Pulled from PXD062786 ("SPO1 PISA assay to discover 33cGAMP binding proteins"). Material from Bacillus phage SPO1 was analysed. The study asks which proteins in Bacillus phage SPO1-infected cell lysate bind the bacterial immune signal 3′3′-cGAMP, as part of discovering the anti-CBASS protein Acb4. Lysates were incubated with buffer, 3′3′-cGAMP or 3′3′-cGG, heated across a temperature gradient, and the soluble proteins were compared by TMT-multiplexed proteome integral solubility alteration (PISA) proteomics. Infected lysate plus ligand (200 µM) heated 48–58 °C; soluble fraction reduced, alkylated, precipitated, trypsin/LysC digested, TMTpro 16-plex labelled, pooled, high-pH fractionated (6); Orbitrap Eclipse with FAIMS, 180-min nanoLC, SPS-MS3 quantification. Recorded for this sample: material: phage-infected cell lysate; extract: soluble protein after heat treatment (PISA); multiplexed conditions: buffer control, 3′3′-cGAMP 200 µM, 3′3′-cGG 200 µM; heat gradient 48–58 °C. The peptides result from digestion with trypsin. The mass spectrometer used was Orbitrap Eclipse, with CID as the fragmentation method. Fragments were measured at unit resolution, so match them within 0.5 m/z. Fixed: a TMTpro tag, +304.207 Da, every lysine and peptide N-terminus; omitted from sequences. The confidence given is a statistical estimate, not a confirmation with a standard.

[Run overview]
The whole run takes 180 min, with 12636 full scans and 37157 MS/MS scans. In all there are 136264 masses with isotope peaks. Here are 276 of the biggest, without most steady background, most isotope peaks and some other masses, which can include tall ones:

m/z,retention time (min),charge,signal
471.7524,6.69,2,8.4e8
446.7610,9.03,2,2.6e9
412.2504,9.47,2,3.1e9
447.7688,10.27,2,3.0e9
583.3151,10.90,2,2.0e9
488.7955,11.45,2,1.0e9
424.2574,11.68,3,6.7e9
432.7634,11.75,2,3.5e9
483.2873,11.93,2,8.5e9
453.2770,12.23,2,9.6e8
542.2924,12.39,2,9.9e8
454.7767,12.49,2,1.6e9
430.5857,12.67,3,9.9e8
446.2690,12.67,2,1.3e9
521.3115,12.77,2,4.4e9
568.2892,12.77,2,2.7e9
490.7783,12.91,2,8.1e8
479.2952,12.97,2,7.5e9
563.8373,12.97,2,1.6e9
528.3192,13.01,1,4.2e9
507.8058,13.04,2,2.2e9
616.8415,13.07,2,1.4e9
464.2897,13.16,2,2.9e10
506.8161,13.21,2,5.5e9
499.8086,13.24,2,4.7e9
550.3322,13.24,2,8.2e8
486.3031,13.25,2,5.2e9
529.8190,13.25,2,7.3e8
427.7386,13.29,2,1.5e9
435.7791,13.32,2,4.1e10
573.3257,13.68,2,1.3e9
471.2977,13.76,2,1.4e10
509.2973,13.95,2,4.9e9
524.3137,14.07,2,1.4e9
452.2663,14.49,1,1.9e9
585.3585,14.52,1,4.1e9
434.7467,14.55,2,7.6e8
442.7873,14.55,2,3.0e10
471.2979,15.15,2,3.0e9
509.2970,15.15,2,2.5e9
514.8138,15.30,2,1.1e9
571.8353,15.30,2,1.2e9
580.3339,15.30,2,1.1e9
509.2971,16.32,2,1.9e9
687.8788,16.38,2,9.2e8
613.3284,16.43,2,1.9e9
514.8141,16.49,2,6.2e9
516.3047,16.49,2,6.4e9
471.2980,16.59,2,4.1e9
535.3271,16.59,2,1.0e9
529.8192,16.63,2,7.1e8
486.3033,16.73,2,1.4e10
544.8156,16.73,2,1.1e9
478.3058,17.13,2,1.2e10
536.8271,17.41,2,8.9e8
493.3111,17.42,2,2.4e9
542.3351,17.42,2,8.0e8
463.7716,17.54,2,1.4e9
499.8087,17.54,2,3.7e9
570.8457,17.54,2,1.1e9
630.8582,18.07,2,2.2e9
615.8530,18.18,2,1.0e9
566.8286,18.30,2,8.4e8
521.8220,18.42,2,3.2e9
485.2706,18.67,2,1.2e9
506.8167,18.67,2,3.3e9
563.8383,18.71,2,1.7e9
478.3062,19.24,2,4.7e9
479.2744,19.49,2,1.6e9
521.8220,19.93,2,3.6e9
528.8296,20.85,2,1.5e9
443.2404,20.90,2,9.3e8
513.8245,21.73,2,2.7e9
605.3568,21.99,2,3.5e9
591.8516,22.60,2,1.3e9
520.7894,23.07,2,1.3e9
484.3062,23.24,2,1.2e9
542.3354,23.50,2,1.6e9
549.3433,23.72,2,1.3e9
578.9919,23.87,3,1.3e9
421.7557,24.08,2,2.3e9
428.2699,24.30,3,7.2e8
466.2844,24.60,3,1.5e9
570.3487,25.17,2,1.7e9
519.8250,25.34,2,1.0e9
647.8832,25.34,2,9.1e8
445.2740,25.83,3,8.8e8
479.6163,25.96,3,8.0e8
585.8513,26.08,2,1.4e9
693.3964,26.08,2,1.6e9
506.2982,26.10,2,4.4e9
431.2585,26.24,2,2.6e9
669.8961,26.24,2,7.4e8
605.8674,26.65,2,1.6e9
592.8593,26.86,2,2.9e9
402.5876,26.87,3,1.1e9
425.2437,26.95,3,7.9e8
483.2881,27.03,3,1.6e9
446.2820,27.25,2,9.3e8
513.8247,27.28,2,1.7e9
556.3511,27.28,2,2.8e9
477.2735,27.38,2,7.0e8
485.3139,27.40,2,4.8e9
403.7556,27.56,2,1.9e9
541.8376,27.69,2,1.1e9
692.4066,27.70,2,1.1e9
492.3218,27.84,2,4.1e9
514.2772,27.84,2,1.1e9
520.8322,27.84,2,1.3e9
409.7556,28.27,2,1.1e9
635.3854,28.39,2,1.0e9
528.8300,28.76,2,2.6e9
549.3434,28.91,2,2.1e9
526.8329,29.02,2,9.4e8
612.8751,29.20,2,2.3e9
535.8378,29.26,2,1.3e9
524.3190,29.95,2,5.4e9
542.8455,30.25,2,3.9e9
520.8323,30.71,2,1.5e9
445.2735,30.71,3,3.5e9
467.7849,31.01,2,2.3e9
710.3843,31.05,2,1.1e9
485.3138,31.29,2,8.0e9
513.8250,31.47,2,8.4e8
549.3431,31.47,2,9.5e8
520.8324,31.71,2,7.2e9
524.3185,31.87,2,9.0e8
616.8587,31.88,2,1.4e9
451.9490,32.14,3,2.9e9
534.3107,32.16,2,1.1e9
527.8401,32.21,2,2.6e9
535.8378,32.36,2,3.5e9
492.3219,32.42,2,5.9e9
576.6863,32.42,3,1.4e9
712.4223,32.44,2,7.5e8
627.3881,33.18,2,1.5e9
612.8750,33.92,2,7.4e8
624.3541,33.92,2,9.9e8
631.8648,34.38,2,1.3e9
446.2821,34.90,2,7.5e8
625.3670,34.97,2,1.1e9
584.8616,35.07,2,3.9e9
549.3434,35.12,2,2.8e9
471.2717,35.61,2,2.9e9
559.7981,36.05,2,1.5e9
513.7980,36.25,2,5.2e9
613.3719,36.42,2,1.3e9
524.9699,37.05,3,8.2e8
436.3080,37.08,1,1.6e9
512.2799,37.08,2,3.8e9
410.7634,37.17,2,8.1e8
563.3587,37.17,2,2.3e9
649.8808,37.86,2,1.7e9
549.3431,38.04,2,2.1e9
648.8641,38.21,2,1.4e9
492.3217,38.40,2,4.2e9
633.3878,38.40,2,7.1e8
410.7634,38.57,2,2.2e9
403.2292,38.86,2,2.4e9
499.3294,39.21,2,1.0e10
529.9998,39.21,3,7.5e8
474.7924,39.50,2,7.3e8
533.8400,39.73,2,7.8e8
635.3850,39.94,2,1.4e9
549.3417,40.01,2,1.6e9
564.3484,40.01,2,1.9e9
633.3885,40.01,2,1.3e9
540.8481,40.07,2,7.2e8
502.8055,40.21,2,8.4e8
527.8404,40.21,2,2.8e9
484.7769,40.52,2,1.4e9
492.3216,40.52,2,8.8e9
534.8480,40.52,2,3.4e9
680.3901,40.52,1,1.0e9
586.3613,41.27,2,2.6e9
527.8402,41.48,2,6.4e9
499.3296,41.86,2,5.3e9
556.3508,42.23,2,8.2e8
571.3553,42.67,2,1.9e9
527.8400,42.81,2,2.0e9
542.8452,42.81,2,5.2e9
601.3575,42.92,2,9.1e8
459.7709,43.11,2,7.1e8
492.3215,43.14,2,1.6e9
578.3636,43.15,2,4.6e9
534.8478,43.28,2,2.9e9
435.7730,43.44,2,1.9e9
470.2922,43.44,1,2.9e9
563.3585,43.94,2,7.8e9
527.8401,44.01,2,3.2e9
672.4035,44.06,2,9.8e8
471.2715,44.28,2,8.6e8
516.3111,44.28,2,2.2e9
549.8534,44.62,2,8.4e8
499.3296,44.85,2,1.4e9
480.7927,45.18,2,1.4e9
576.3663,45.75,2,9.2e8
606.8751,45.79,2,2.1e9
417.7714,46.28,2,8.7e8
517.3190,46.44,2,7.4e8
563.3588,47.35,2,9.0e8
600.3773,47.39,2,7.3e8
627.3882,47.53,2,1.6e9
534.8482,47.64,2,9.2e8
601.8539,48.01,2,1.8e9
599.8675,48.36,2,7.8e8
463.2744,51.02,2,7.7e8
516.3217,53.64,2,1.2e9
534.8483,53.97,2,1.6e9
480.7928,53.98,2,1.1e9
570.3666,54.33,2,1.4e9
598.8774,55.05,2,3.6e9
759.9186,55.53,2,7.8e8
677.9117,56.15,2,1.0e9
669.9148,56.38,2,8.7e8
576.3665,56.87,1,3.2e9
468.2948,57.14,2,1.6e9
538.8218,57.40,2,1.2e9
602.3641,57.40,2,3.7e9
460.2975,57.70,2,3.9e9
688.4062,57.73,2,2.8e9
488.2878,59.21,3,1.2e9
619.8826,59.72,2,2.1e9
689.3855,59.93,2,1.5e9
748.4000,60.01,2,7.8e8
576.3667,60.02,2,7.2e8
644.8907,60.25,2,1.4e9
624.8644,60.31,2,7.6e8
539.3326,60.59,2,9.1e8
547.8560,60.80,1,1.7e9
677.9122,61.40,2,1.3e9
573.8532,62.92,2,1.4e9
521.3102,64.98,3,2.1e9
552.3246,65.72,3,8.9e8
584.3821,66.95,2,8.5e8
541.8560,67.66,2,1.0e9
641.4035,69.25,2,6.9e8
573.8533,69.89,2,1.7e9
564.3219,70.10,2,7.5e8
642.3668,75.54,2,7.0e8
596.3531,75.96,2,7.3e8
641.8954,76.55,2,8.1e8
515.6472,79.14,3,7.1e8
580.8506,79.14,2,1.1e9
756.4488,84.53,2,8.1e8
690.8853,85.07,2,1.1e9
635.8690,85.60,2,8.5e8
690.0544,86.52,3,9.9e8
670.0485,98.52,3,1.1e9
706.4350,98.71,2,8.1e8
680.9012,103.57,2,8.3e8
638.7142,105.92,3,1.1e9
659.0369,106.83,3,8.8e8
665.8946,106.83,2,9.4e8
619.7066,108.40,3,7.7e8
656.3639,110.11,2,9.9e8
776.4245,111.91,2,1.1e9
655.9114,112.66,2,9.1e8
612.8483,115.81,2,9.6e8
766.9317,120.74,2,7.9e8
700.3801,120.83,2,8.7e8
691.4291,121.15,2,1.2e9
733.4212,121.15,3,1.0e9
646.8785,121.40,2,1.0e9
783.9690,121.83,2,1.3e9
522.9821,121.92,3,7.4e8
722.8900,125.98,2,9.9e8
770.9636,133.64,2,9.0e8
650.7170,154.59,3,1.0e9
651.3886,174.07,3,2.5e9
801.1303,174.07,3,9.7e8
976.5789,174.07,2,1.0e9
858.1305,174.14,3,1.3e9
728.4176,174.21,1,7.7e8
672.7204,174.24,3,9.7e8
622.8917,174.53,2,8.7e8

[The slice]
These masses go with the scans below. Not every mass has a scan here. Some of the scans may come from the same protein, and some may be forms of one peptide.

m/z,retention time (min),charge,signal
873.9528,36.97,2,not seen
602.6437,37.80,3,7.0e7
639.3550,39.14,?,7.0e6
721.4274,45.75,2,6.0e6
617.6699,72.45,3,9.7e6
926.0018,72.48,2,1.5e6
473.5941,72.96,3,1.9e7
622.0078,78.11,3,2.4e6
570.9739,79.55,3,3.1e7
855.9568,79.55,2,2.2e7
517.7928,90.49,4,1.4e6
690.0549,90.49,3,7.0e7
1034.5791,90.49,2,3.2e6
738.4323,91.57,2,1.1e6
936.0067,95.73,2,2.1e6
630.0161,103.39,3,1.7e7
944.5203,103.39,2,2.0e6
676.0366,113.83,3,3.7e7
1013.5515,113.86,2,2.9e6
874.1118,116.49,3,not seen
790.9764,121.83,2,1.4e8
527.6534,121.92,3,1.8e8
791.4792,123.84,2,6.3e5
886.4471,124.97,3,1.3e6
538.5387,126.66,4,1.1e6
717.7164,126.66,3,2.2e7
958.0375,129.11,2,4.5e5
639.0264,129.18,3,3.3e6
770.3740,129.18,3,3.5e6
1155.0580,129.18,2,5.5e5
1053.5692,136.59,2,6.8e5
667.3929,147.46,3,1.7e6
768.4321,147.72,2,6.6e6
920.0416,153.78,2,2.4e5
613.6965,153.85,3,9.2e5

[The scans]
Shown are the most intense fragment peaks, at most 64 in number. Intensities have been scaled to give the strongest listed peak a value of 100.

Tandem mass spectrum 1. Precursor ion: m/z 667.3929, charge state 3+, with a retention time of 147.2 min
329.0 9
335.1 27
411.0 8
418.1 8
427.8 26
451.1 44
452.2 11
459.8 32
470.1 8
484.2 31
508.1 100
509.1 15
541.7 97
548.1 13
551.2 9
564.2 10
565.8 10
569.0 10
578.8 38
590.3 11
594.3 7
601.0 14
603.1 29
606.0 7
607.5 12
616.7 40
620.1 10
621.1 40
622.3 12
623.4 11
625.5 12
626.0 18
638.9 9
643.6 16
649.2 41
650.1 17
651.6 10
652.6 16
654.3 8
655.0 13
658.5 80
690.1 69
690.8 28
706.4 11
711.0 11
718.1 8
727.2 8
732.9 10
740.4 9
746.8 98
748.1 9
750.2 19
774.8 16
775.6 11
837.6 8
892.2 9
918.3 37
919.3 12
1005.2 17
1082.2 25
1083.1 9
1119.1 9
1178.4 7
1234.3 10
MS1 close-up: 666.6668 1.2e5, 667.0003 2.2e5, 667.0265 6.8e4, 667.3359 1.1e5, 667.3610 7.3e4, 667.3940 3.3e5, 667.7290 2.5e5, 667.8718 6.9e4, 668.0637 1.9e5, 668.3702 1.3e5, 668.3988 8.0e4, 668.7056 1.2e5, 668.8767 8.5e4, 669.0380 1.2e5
Interpreted peaks:
508.1,y2
746.8,b11^2
541.7,b7^2
690.1,b10^2
451.1,y1
616.7,b9-18^2
621.1,y3
918.3,y6
459.8,y6^2
484.2,b6^2
427.8,b5^2
1082.2,b7
750.2,y4
509.1,y2 isotope
919.3,y6 isotope
625.5,b9^2
590.3,b8^2
452.2,y1 isotope
1083.1,b7 isotope
411.0,y5^2
418.1,b1
Sequence: IAHIDIDPAEIGK [99%]

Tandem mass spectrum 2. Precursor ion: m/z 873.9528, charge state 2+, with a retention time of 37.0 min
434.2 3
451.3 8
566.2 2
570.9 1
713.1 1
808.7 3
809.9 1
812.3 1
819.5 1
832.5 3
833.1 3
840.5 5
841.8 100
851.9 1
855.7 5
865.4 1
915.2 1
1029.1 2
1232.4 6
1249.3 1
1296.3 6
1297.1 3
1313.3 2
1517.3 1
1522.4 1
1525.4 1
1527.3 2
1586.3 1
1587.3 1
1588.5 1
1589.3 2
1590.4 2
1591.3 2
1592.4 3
Interpreted peaks:
451.3,y1
566.2,y2
Sequence: EHM(ox)NTTFDK [90%]

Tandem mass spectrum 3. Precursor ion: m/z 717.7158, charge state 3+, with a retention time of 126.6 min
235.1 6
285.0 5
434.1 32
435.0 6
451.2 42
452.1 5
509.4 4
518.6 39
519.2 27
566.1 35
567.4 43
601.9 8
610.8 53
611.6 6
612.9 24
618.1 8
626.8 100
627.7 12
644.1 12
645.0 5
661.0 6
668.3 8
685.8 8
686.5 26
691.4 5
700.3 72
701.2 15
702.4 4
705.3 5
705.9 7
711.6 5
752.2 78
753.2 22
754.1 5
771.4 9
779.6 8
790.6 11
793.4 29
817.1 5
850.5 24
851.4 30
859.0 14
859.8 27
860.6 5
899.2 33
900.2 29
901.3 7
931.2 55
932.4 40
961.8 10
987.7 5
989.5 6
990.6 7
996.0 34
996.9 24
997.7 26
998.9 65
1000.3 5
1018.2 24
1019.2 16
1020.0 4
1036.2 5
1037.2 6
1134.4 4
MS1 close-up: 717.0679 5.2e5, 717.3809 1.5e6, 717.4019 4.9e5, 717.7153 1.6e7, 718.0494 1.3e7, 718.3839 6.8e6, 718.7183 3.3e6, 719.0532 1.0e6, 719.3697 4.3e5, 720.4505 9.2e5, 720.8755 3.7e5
Interpreted peaks:
626.8,b9^2
752.2,y3
700.3,b10^2
931.2,b6
610.8,y7^2
567.4,y6^2
451.2,y1
518.6,y5^2
566.1,y2
899.2,y4
434.1,b1
851.4,b12^2
793.4,b11^2
859.8,y12^2
1018.2,b7
753.2,y3 isotope
1019.2,b7 isotope
644.1,b3
668.3,y8^2
435.0,b1 isotope
1000.3,b7-18
1036.2,y5
452.1,y1 isotope
711.6,precursor-18^3
645.0,b3 isotope
Sequence: EPITADSPHFWDK [99%]

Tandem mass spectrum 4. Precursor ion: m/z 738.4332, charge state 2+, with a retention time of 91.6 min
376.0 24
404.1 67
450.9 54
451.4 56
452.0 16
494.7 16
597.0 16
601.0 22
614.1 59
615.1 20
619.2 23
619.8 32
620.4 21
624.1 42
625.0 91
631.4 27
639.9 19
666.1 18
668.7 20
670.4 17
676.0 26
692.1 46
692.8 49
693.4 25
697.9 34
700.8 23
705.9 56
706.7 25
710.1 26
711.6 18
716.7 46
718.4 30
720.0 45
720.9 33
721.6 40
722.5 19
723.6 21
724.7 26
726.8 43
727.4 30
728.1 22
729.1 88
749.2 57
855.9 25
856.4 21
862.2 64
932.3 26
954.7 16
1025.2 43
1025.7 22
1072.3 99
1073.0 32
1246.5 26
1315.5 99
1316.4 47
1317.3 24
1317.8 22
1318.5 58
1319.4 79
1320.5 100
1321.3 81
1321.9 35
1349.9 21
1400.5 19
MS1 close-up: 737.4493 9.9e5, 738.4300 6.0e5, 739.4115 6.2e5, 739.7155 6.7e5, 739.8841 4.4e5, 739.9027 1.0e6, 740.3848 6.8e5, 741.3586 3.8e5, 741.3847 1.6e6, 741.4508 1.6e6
Interpreted peaks:
1072.3,y6
729.1,precursor-18^2
404.1,b1
862.2,b5
614.1,y2
749.2,b4
450.9,y1
1025.2,b6
727.4,y3
376.0,a1
856.4,y4
615.1,y2 isotope
597.0,y2-17
Sequence: VSEELYK [95%]

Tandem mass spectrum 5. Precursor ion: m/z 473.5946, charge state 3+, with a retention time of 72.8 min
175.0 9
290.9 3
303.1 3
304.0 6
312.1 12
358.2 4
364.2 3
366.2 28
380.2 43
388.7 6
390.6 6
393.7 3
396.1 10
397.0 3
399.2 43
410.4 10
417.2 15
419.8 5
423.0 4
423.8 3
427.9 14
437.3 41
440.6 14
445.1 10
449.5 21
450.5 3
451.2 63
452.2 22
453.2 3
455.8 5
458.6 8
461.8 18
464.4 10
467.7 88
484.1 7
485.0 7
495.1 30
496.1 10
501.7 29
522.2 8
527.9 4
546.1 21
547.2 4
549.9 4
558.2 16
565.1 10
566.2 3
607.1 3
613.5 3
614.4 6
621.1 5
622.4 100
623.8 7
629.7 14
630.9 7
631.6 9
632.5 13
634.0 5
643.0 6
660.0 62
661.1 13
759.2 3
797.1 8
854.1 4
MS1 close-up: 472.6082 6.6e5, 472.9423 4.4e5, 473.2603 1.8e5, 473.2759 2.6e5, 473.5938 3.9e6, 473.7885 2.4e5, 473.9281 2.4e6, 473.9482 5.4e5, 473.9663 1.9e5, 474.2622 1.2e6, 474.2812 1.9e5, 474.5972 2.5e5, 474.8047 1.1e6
Interpreted peaks:
622.4,b3
467.7,precursor-18^3
660.0,y5
380.2,b4^2
399.2,y6^2
437.3,b5^2
501.7,b6^2
546.1,y4
558.2,b7^2
417.2,y3
427.9,y7^2
661.1,y5 isotope
175.0,y1
484.1,y8^2
304.0,y2
547.2,y4 isotope
Sequence: FLGHNELER [99%]

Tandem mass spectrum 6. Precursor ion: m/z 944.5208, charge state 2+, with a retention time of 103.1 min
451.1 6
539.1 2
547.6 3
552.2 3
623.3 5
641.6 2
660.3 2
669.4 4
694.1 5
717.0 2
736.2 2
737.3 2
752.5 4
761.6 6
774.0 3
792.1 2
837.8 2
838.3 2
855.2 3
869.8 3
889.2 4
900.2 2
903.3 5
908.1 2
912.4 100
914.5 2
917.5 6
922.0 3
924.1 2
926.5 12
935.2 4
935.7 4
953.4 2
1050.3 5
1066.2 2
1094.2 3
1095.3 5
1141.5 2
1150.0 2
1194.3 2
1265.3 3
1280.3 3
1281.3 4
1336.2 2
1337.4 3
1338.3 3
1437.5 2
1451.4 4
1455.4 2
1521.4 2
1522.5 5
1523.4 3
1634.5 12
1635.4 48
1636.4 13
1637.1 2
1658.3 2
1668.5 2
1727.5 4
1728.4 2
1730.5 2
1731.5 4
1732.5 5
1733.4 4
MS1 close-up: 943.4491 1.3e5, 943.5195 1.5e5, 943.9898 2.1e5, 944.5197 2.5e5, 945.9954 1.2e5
Interpreted peaks:
451.1,y1
694.1,y4
1050.3,y7
623.3,y3
1265.3,b9
552.2,y2
1437.5,b11
1194.3,b8
Sequence: AM(ox)SLDDLQAATK [90%]

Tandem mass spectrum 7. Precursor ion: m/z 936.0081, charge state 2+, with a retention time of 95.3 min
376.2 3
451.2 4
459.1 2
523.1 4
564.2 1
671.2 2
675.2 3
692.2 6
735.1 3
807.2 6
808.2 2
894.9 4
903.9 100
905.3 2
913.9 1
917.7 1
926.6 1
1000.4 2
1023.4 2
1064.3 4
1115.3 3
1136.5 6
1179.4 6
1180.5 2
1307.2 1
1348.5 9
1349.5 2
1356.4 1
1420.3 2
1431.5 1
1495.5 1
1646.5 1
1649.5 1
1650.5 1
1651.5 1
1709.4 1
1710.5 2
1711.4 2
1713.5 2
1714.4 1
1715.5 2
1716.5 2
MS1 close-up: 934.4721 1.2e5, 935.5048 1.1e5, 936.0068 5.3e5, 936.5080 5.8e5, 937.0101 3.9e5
Interpreted peaks:
1348.5,y9
692.2,y3
1136.5,y7
807.2,y4
1179.4,b8
1064.3,b7
523.1,b2
451.2,y1
735.1,b4
376.2,b1
675.2,y3-17
1023.4,y6
1420.3,b10
905.3,y5-17
1349.5,y9 isotope
808.2,y4 isotope
1180.5,b8 isotope
564.2,y2
Sequence: AM(ox)PDLTDDQLK [99%]

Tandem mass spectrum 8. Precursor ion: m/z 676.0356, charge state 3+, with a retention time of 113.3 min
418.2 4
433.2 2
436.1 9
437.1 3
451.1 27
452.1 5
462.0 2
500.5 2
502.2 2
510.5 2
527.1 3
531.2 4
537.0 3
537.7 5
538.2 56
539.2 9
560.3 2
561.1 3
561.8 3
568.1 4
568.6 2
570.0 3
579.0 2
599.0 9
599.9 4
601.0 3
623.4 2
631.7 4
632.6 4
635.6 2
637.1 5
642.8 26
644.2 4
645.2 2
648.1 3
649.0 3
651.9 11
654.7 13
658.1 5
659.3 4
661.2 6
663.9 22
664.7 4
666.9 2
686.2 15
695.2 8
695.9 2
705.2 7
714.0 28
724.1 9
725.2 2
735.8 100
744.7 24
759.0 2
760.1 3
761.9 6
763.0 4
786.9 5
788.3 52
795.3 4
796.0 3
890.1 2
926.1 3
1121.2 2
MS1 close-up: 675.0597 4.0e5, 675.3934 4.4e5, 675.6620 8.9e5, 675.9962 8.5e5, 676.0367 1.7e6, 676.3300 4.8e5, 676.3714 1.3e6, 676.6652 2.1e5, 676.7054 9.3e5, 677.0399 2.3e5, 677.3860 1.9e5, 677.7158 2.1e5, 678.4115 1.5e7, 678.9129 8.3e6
Interpreted peaks:
735.8,b10-18^2
538.2,y2
788.3,b11^2
451.1,y1
642.8,b8-18^2
744.7,b10^2
686.2,b9-18^2
651.9,b8^2
539.2,y2 isotope
724.1,y4
695.2,b9^2
661.2,b3
452.1,y1 isotope
725.2,y4 isotope
Sequence: VQEVYESYSVSK [99%]
Protein: Gp0.6 (0.6, B6V2X7)

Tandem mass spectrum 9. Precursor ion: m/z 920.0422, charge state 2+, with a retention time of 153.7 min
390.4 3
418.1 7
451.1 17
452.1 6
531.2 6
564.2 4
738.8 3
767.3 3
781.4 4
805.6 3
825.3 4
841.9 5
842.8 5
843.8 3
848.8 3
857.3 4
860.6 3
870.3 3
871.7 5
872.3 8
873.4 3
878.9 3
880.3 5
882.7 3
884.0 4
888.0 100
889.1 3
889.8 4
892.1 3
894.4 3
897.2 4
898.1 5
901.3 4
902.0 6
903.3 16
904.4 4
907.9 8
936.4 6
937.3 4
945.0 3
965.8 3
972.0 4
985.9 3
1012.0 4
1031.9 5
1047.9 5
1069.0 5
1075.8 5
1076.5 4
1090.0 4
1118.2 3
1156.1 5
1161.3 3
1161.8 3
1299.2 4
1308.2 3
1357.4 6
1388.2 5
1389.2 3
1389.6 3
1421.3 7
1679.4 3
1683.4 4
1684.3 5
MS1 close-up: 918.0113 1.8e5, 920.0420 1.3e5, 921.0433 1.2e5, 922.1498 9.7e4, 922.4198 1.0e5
Interpreted peaks:
451.1,y1
903.3,y5
418.1,b1
531.2,b2
452.1,y1 isotope
936.4,b5
564.2,y2
937.3,b5 isotope
904.4,y5 isotope
Sequence: ILM(ox)EEPELIK [98%]

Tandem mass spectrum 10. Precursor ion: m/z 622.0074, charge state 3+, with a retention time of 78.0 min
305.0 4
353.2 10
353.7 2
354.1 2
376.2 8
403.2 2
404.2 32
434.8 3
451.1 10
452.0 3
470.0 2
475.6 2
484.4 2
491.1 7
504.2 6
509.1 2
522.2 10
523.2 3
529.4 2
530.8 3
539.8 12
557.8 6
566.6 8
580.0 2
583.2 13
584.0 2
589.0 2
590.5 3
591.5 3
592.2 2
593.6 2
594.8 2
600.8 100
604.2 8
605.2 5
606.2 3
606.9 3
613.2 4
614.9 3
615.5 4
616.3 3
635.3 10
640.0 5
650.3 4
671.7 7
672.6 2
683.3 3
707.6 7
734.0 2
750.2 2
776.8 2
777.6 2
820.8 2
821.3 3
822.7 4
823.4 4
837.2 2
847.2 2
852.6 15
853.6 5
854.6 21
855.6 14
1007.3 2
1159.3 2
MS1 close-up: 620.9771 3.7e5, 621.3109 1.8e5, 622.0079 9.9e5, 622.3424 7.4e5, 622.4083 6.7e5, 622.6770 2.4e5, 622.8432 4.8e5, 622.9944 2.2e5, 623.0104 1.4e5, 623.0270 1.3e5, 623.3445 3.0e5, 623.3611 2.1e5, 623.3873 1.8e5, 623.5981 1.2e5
Interpreted peaks:
635.3,y3
451.1,y1
353.2,b3^2
522.2,y2
376.2,y4^2
671.7,b8^2
504.2,y2-18
557.8,b6^2
452.0,y1 isotope
523.2,y2 isotope
750.2,y4
Sequence: REDYVM(ox)DIAK [99%]

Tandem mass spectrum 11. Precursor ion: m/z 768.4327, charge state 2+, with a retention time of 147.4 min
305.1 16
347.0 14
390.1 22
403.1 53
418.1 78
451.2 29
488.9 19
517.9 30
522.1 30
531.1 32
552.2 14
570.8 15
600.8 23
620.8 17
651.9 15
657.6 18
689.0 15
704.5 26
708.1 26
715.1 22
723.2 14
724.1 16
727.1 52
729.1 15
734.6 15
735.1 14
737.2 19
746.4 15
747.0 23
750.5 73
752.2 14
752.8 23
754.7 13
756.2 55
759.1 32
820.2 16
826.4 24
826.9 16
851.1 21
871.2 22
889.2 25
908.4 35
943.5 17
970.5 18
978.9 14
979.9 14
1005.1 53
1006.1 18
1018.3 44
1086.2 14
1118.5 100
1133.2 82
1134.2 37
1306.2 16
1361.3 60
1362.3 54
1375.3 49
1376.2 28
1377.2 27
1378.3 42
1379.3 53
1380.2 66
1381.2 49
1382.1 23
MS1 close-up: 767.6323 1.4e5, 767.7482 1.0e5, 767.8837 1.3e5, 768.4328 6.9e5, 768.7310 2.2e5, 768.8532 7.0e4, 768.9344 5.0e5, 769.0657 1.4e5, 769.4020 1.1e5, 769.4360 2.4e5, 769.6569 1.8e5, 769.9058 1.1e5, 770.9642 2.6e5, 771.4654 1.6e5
Interpreted peaks:
1118.5,y10
1133.2,b8
418.1,b1
1361.3,b10
1362.3,b10 isotope
403.1,y3
1005.1,y9
1018.3,b7
1134.2,b8 isotope
759.1,precursor-18^2
531.1,b2
517.9,y4
889.2,b6
871.2,b6-18
390.1,a1
1006.1,y9 isotope
689.0,b4
Sequence: ILGTSLEDLDR [98%]

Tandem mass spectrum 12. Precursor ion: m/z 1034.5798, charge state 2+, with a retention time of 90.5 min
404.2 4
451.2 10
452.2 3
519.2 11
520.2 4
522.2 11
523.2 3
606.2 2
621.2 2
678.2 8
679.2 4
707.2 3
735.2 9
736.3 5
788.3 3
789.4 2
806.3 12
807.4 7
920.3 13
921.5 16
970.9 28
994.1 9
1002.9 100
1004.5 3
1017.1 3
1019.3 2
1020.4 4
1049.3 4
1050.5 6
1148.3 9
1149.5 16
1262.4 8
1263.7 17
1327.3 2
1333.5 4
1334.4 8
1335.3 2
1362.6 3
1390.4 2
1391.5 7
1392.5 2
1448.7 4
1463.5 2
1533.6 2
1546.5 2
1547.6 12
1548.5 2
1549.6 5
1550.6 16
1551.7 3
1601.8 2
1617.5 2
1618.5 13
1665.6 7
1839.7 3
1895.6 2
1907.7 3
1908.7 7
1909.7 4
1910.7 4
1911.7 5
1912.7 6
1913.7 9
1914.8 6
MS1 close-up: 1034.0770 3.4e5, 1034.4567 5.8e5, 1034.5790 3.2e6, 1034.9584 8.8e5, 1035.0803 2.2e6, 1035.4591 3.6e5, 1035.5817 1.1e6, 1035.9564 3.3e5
Interpreted peaks:
920.3,b6 or y7
806.3,y6 or b5
519.2,b2
522.2,y2
451.2,y1
1148.3,b8 or y9
735.2,y5
678.2,y4
736.3,y5 isotope
1549.6,y13
1333.5,b10
1049.3,b7
520.2,b2 isotope
404.2,b1
523.2,y2 isotope
452.2,y1 isotope
707.2,b4
1362.6,a11
1019.3,y8
1390.4,b11
1546.5,b13
1617.5,b14
621.2,y3
606.2,b3
Sequence: VDSTVNEVNAGGVAK [99%]

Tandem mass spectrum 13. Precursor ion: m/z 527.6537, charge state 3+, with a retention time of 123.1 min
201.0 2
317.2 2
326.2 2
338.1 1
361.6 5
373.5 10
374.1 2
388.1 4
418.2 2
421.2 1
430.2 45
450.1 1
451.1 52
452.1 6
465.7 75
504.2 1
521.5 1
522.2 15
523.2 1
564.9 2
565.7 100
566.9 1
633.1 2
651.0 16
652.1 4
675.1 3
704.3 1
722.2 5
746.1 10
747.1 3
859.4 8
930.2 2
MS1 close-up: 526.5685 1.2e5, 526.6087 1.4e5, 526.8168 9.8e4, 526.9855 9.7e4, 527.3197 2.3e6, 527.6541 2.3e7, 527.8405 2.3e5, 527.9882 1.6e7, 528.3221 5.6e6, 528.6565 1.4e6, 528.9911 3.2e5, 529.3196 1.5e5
Interpreted peaks:
565.7,b9^2
465.7,b7^2
451.1,y1
430.2,b6^2
651.0,y3
522.2,y2
746.1,b5
373.5,b5^2
859.4,b6
452.1,y1 isotope
722.2,y4
361.6,y4^2
652.1,y3 isotope
747.1,b5 isotope
675.1,b4
523.2,y2 isotope
Sequence: AVAEALAEAK [99%]

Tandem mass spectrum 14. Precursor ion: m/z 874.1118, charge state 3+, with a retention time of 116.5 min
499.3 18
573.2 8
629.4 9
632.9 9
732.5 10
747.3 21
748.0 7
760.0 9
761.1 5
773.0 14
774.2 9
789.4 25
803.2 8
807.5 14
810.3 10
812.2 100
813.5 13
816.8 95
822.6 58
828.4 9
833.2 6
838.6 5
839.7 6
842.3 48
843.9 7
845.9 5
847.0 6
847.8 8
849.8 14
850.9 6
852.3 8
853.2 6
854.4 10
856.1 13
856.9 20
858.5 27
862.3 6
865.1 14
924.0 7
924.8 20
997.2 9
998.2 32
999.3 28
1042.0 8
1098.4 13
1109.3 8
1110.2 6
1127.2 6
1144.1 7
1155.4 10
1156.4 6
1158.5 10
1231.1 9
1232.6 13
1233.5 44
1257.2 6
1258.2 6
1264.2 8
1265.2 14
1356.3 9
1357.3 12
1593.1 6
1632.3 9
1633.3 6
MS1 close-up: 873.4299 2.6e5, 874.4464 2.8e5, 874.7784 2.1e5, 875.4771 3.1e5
Interpreted peaks:
812.2,b12^2
822.6,b20^3
1233.5,b20^2
998.2,y9
789.4,b19^3
747.3,b11^2
924.8,b14^2
1098.4,b17^2
1155.4,b18^2
732.5,b17^3
629.4,b9^2
632.9,y11^2
Sequence: DTGGSQFFIVHEPQPHLNGVH [99%]

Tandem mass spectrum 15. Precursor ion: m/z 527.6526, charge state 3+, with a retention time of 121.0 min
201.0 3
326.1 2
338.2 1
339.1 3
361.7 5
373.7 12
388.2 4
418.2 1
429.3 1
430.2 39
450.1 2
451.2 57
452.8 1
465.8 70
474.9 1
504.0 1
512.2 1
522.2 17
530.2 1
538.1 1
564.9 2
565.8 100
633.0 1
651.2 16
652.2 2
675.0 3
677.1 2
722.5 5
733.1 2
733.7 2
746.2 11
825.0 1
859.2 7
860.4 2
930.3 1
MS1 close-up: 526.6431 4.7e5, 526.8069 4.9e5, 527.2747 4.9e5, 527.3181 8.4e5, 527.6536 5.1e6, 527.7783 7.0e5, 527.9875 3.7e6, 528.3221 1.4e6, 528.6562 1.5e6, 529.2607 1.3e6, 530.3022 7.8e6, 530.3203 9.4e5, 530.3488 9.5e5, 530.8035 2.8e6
The same precursor as scan 13, but 2 min earlier. Shared peaks include scan 13's b6^2, b7^2, b9^2, y1, y2, y3, y4 and y4^2.
Interpreted peaks:
565.8,b9^2
465.8,b7^2
451.2,y1
430.2,b6^2
522.2,y2
651.2,y3
373.7,b5^2
746.2,b5
859.2,b6
722.5,y4
361.7,y4^2
675.0,b4
860.4,b6 isotope
652.2,y3 isotope
Sequence: AVAEALAEAK [99%]

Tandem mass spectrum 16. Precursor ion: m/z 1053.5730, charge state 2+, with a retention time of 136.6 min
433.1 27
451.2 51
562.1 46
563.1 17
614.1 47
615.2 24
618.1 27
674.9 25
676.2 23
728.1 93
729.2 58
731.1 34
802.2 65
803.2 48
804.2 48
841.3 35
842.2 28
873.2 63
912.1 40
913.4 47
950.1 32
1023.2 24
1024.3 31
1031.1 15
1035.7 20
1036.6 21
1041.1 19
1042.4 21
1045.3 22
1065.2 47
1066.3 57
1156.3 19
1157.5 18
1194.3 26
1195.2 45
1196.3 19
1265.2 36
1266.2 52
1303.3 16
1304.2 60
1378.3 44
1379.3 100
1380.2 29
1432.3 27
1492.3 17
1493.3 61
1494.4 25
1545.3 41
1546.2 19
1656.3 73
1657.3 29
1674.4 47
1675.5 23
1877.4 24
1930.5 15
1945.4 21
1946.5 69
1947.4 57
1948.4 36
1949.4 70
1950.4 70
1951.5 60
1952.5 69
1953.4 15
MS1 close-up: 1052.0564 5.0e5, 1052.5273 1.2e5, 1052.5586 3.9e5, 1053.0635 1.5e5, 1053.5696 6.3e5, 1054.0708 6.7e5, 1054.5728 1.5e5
Interpreted peaks:
728.1,y3
451.2,y1
1065.2,b6
614.1,y2
562.1,b2
1378.3,b9
912.1,y5
1265.2,b8
841.3,y4
950.1,b5
433.1,b1 or y1-18
1194.3,b7
615.2,y2 isotope
1045.3,precursor-17^2
1156.3,y7
1041.1,y6
1492.3,b10
563.1,b2 isotope
1303.3,y8
Sequence: QELQFDEAINYK [99%]

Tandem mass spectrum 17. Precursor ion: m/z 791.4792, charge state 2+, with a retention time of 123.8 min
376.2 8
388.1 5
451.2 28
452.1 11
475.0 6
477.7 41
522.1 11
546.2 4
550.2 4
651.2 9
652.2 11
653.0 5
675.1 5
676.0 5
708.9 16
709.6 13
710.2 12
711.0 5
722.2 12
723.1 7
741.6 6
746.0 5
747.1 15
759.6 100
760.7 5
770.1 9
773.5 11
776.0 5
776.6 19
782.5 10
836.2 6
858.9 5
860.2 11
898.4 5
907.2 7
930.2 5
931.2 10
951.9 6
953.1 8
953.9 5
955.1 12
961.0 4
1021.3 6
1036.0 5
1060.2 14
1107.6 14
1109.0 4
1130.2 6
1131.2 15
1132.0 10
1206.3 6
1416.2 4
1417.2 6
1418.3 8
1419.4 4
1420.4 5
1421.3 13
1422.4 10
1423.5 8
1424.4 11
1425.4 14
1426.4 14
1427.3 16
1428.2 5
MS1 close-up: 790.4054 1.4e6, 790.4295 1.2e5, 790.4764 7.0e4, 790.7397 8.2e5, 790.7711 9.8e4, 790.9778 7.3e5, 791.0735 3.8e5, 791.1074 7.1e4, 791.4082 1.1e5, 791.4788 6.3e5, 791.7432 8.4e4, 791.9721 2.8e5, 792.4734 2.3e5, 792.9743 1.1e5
Interpreted peaks:
451.2,y1
722.2,y4
452.1,y1 isotope
522.1,y2
651.2,y3
376.2,b1
723.1,y4 isotope
475.0,b2
675.1,b4
546.2,b3
Sequence: AVAEALAEAK at M+1 [90%]

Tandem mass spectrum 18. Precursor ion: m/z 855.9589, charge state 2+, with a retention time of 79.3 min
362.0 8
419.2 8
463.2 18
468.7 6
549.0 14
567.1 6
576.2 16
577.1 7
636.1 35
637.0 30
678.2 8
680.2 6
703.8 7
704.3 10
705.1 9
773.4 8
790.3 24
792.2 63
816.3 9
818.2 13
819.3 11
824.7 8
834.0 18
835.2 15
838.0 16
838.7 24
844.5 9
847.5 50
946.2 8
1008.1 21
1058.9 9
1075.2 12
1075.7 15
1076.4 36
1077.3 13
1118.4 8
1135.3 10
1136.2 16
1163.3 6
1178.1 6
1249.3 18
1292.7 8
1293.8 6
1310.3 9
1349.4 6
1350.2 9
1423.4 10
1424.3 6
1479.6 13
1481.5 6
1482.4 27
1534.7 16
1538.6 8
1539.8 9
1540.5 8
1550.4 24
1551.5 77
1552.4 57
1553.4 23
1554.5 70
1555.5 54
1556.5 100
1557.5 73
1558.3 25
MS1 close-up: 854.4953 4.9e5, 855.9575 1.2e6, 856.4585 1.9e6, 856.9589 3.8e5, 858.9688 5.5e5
Interpreted peaks:
636.1,y5
790.3,a5
463.2,b2
576.2,b3
1075.7,b7
549.0,y4
818.2,b5
704.3,b4
1135.3,y9
362.0,b1
1118.4,y9-17
946.2,b6
1292.7,b9-17
577.1,b3 isotope
1349.4,y11
1293.8,b9-17 isotope
Sequence: GTIQNQESFLNR [90%]

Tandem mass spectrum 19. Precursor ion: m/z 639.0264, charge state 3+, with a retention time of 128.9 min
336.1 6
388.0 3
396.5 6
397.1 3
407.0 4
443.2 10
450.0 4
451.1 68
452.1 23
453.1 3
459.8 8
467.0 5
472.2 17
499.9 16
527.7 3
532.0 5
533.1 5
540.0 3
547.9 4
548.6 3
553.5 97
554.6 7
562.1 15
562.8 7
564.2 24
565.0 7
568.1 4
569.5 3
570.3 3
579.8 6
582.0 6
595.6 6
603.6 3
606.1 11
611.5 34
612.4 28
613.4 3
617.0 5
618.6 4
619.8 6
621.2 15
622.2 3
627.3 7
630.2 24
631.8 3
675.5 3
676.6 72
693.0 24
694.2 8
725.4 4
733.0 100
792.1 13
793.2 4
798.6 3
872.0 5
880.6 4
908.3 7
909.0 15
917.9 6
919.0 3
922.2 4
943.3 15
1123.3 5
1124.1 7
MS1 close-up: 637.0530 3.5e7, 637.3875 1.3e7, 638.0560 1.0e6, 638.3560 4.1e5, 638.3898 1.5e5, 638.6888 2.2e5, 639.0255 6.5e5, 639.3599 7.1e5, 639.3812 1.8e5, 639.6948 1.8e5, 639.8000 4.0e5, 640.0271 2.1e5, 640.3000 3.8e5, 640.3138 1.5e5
Interpreted peaks:
733.0,b10^2
676.6,b9^2
451.1,y1
611.5,b8^2
564.2,y2
693.0,y3
452.1,y1 isotope
562.1,b7^2
792.1,y4
694.2,y3 isotope
565.0,y2 isotope
1123.3,b7
793.2,y4 isotope
Sequence: ELNM(ox)DSIVEIK [95%]

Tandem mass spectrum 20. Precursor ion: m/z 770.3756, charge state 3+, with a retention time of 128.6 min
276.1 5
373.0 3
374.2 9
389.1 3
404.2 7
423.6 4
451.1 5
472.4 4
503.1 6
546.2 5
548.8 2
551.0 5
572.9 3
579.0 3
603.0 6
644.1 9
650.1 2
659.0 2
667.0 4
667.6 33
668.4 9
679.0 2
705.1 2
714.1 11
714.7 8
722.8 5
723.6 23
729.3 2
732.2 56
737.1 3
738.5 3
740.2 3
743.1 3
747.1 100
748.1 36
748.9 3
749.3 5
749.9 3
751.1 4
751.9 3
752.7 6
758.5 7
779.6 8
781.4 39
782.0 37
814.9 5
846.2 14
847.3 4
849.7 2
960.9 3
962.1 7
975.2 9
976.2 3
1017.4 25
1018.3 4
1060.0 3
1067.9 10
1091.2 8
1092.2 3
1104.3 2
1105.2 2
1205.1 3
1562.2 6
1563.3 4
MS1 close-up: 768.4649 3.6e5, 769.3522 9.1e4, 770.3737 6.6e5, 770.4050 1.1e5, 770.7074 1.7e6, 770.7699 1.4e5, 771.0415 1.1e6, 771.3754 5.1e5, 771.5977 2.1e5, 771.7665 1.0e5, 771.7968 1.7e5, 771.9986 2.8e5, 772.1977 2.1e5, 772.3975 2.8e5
Interpreted peaks:
747.1,y6
732.2,b9^2
781.4,b10^2
748.1,y6 isotope
667.6,b8^2
1017.4,b14^2
723.6,b9-18^2 or b9-17^2
846.2,y7
714.1,b3
1067.9,b15^2
374.2,y6^2
975.2,y8
1091.2,b6
404.2,b1
962.1,b5
1562.2,b10
503.1,y4
551.0,b2
423.6,y7^2
847.3,y7 isotope
1563.3,b10 isotope
960.9,b13^2
389.1,y3
976.2,y8 isotope
1092.2,b6 isotope
1104.3,y9
650.1,y5
Sequence: VM(ox)YTM(ox)ENEEVPFNITR [99%]

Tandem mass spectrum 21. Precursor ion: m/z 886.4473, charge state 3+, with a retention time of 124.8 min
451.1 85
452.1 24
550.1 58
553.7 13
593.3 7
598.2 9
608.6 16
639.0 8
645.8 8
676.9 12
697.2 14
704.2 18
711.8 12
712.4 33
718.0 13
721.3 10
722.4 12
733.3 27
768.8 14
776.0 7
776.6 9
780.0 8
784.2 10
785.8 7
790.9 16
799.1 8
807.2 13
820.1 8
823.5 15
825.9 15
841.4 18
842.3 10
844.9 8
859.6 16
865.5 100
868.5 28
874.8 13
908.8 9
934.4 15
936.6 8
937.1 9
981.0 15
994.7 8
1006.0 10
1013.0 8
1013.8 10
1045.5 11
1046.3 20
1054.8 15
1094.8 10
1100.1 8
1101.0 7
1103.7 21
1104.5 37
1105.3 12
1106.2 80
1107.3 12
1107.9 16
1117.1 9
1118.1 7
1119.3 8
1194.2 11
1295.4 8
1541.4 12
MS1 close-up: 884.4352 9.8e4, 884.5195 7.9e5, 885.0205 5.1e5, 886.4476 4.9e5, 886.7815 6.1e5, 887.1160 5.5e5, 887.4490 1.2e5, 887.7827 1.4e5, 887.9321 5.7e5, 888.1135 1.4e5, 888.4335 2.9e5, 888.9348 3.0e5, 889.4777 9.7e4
Interpreted peaks:
451.1,y1
1106.2,b8
550.1,y2
1104.5,b18^2
868.5,y13^2
733.3,y10^2
452.1,y1 isotope
841.4,y5
704.2,b11-18^2
981.0,b16^2
1054.8,b17^2
697.2,y3
807.2,b5
1107.3,b8 isotope
1045.5,b17-18^2
784.2,y4
842.3,y5 isotope
908.8,b14^2
776.6,y11^2
844.9,b13^2
593.3,b3
Sequence: NSSTIDALSTMVM(diox)EGSM(ox)VK [45%]; NSSTIDALSTM(diox)VMEGSM(ox)VK [40%]

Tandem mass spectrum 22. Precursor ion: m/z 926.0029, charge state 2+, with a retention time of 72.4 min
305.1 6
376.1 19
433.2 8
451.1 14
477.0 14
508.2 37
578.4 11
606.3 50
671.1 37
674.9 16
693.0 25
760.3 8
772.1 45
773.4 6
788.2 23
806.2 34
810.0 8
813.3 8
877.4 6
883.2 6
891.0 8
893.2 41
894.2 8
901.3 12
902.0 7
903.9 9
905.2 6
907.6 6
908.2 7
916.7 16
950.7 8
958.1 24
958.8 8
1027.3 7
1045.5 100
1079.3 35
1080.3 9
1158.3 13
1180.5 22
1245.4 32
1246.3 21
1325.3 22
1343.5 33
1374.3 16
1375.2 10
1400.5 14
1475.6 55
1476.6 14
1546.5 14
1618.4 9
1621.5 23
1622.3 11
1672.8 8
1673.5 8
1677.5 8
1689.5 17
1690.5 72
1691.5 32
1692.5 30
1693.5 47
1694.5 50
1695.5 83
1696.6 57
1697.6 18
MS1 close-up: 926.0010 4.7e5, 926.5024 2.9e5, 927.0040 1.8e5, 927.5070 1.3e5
Interpreted peaks:
1045.5,y7
1475.6,y11
606.3,b3
772.1,y4
893.2,b6
508.2,y2
671.1,y3
1079.3,b8
806.2,b5
1343.5,b10
1245.4,y9
693.0,b4
958.1,y6
788.2,b5-18
1325.3,b10-18
1180.5,b9
1246.3,y9 isotope
376.1,b1
916.7,precursor-18^2
1374.3,y10
1400.5,b11
1476.6,y11 isotope
477.0,b2
451.1,y1
1158.3,y8
901.3,y5
578.4,a3
1375.2,y10 isotope
1080.3,b8 isotope
894.2,b6 isotope
433.2,y1-18
1027.3,y7-18
883.2,y5-18
Sequence: ATESISGETYGK [99%]

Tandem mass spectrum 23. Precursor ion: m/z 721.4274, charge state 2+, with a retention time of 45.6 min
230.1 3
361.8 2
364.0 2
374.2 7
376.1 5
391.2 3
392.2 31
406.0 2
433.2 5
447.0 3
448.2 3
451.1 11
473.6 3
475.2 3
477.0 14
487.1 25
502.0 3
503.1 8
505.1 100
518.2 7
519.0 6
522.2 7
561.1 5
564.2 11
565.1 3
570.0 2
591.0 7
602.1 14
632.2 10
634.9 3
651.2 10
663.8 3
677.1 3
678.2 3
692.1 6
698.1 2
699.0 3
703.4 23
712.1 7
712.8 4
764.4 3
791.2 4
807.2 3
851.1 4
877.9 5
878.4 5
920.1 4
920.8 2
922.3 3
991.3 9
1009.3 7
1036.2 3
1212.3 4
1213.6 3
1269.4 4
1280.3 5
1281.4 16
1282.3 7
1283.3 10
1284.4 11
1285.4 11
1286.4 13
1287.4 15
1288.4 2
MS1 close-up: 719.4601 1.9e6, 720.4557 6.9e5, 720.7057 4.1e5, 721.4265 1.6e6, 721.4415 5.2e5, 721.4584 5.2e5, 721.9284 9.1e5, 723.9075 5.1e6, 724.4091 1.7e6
Interpreted peaks:
505.1,y7^2
451.1,y1
651.2,y3
991.3,b7
503.1,b2-17
1009.3,y7
522.2,y2
791.2,b5
922.3,y6
502.0,b2-18
678.2,b4
764.4,y4
Sequence: QSASIEAK [99%]

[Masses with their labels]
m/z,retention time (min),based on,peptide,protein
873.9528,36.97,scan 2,EHM(ox)NTTFDK,-
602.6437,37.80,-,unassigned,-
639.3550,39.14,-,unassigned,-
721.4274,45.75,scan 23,QSASIEAK,-
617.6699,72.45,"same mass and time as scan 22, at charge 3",ATESISGETYGK,-
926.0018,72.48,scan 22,ATESISGETYGK,-
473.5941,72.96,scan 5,FLGHNELER,-
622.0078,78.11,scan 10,REDYVM(ox)DIAK,-
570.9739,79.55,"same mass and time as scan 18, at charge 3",GTIQNQESFLNR,-
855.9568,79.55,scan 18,GTIQNQESFLNR,-
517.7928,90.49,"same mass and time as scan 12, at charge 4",VDSTVNEVNAGGVAK,-
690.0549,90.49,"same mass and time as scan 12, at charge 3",VDSTVNEVNAGGVAK,-
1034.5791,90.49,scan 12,VDSTVNEVNAGGVAK,-
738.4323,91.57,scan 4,VSEELYK,-
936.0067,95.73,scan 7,AM(ox)PDLTDDQLK,-
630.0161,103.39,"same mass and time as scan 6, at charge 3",AM(ox)SLDDLQAATK,-
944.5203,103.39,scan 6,AM(ox)SLDDLQAATK,-
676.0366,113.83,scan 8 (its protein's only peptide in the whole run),VQEVYESYSVSK,Gp0.6 (B6V2X7) (rests on one peptide)
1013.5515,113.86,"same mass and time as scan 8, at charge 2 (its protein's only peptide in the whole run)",VQEVYESYSVSK,Gp0.6 (B6V2X7) (rests on one peptide)
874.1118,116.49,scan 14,DTGGSQFFIVHEPQPHLNGVH,-
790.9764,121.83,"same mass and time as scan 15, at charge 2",AVAEALAEAK,-
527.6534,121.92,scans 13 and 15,AVAEALAEAK,-
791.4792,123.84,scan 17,AVAEALAEAK at M+1,-
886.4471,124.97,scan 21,NSSTIDALSTMVM(diox)EGSM(ox)VK (site uncertain),-
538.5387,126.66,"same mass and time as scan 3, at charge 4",EPITADSPHFWDK,-
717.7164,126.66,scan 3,EPITADSPHFWDK,-
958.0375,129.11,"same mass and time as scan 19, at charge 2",ELNM(ox)DSIVEIK,-
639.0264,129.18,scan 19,ELNM(ox)DSIVEIK,-
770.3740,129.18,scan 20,VM(ox)YTM(ox)ENEEVPFNITR,-
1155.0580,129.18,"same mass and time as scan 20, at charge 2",VM(ox)YTM(ox)ENEEVPFNITR,-
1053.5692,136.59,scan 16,QELQFDEAINYK,-
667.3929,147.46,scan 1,IAHIDIDPAEIGK,-
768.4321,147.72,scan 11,ILGTSLEDLDR,-
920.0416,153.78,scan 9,ILM(ox)EEPELIK,-
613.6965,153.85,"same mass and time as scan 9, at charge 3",ILM(ox)EEPELIK,-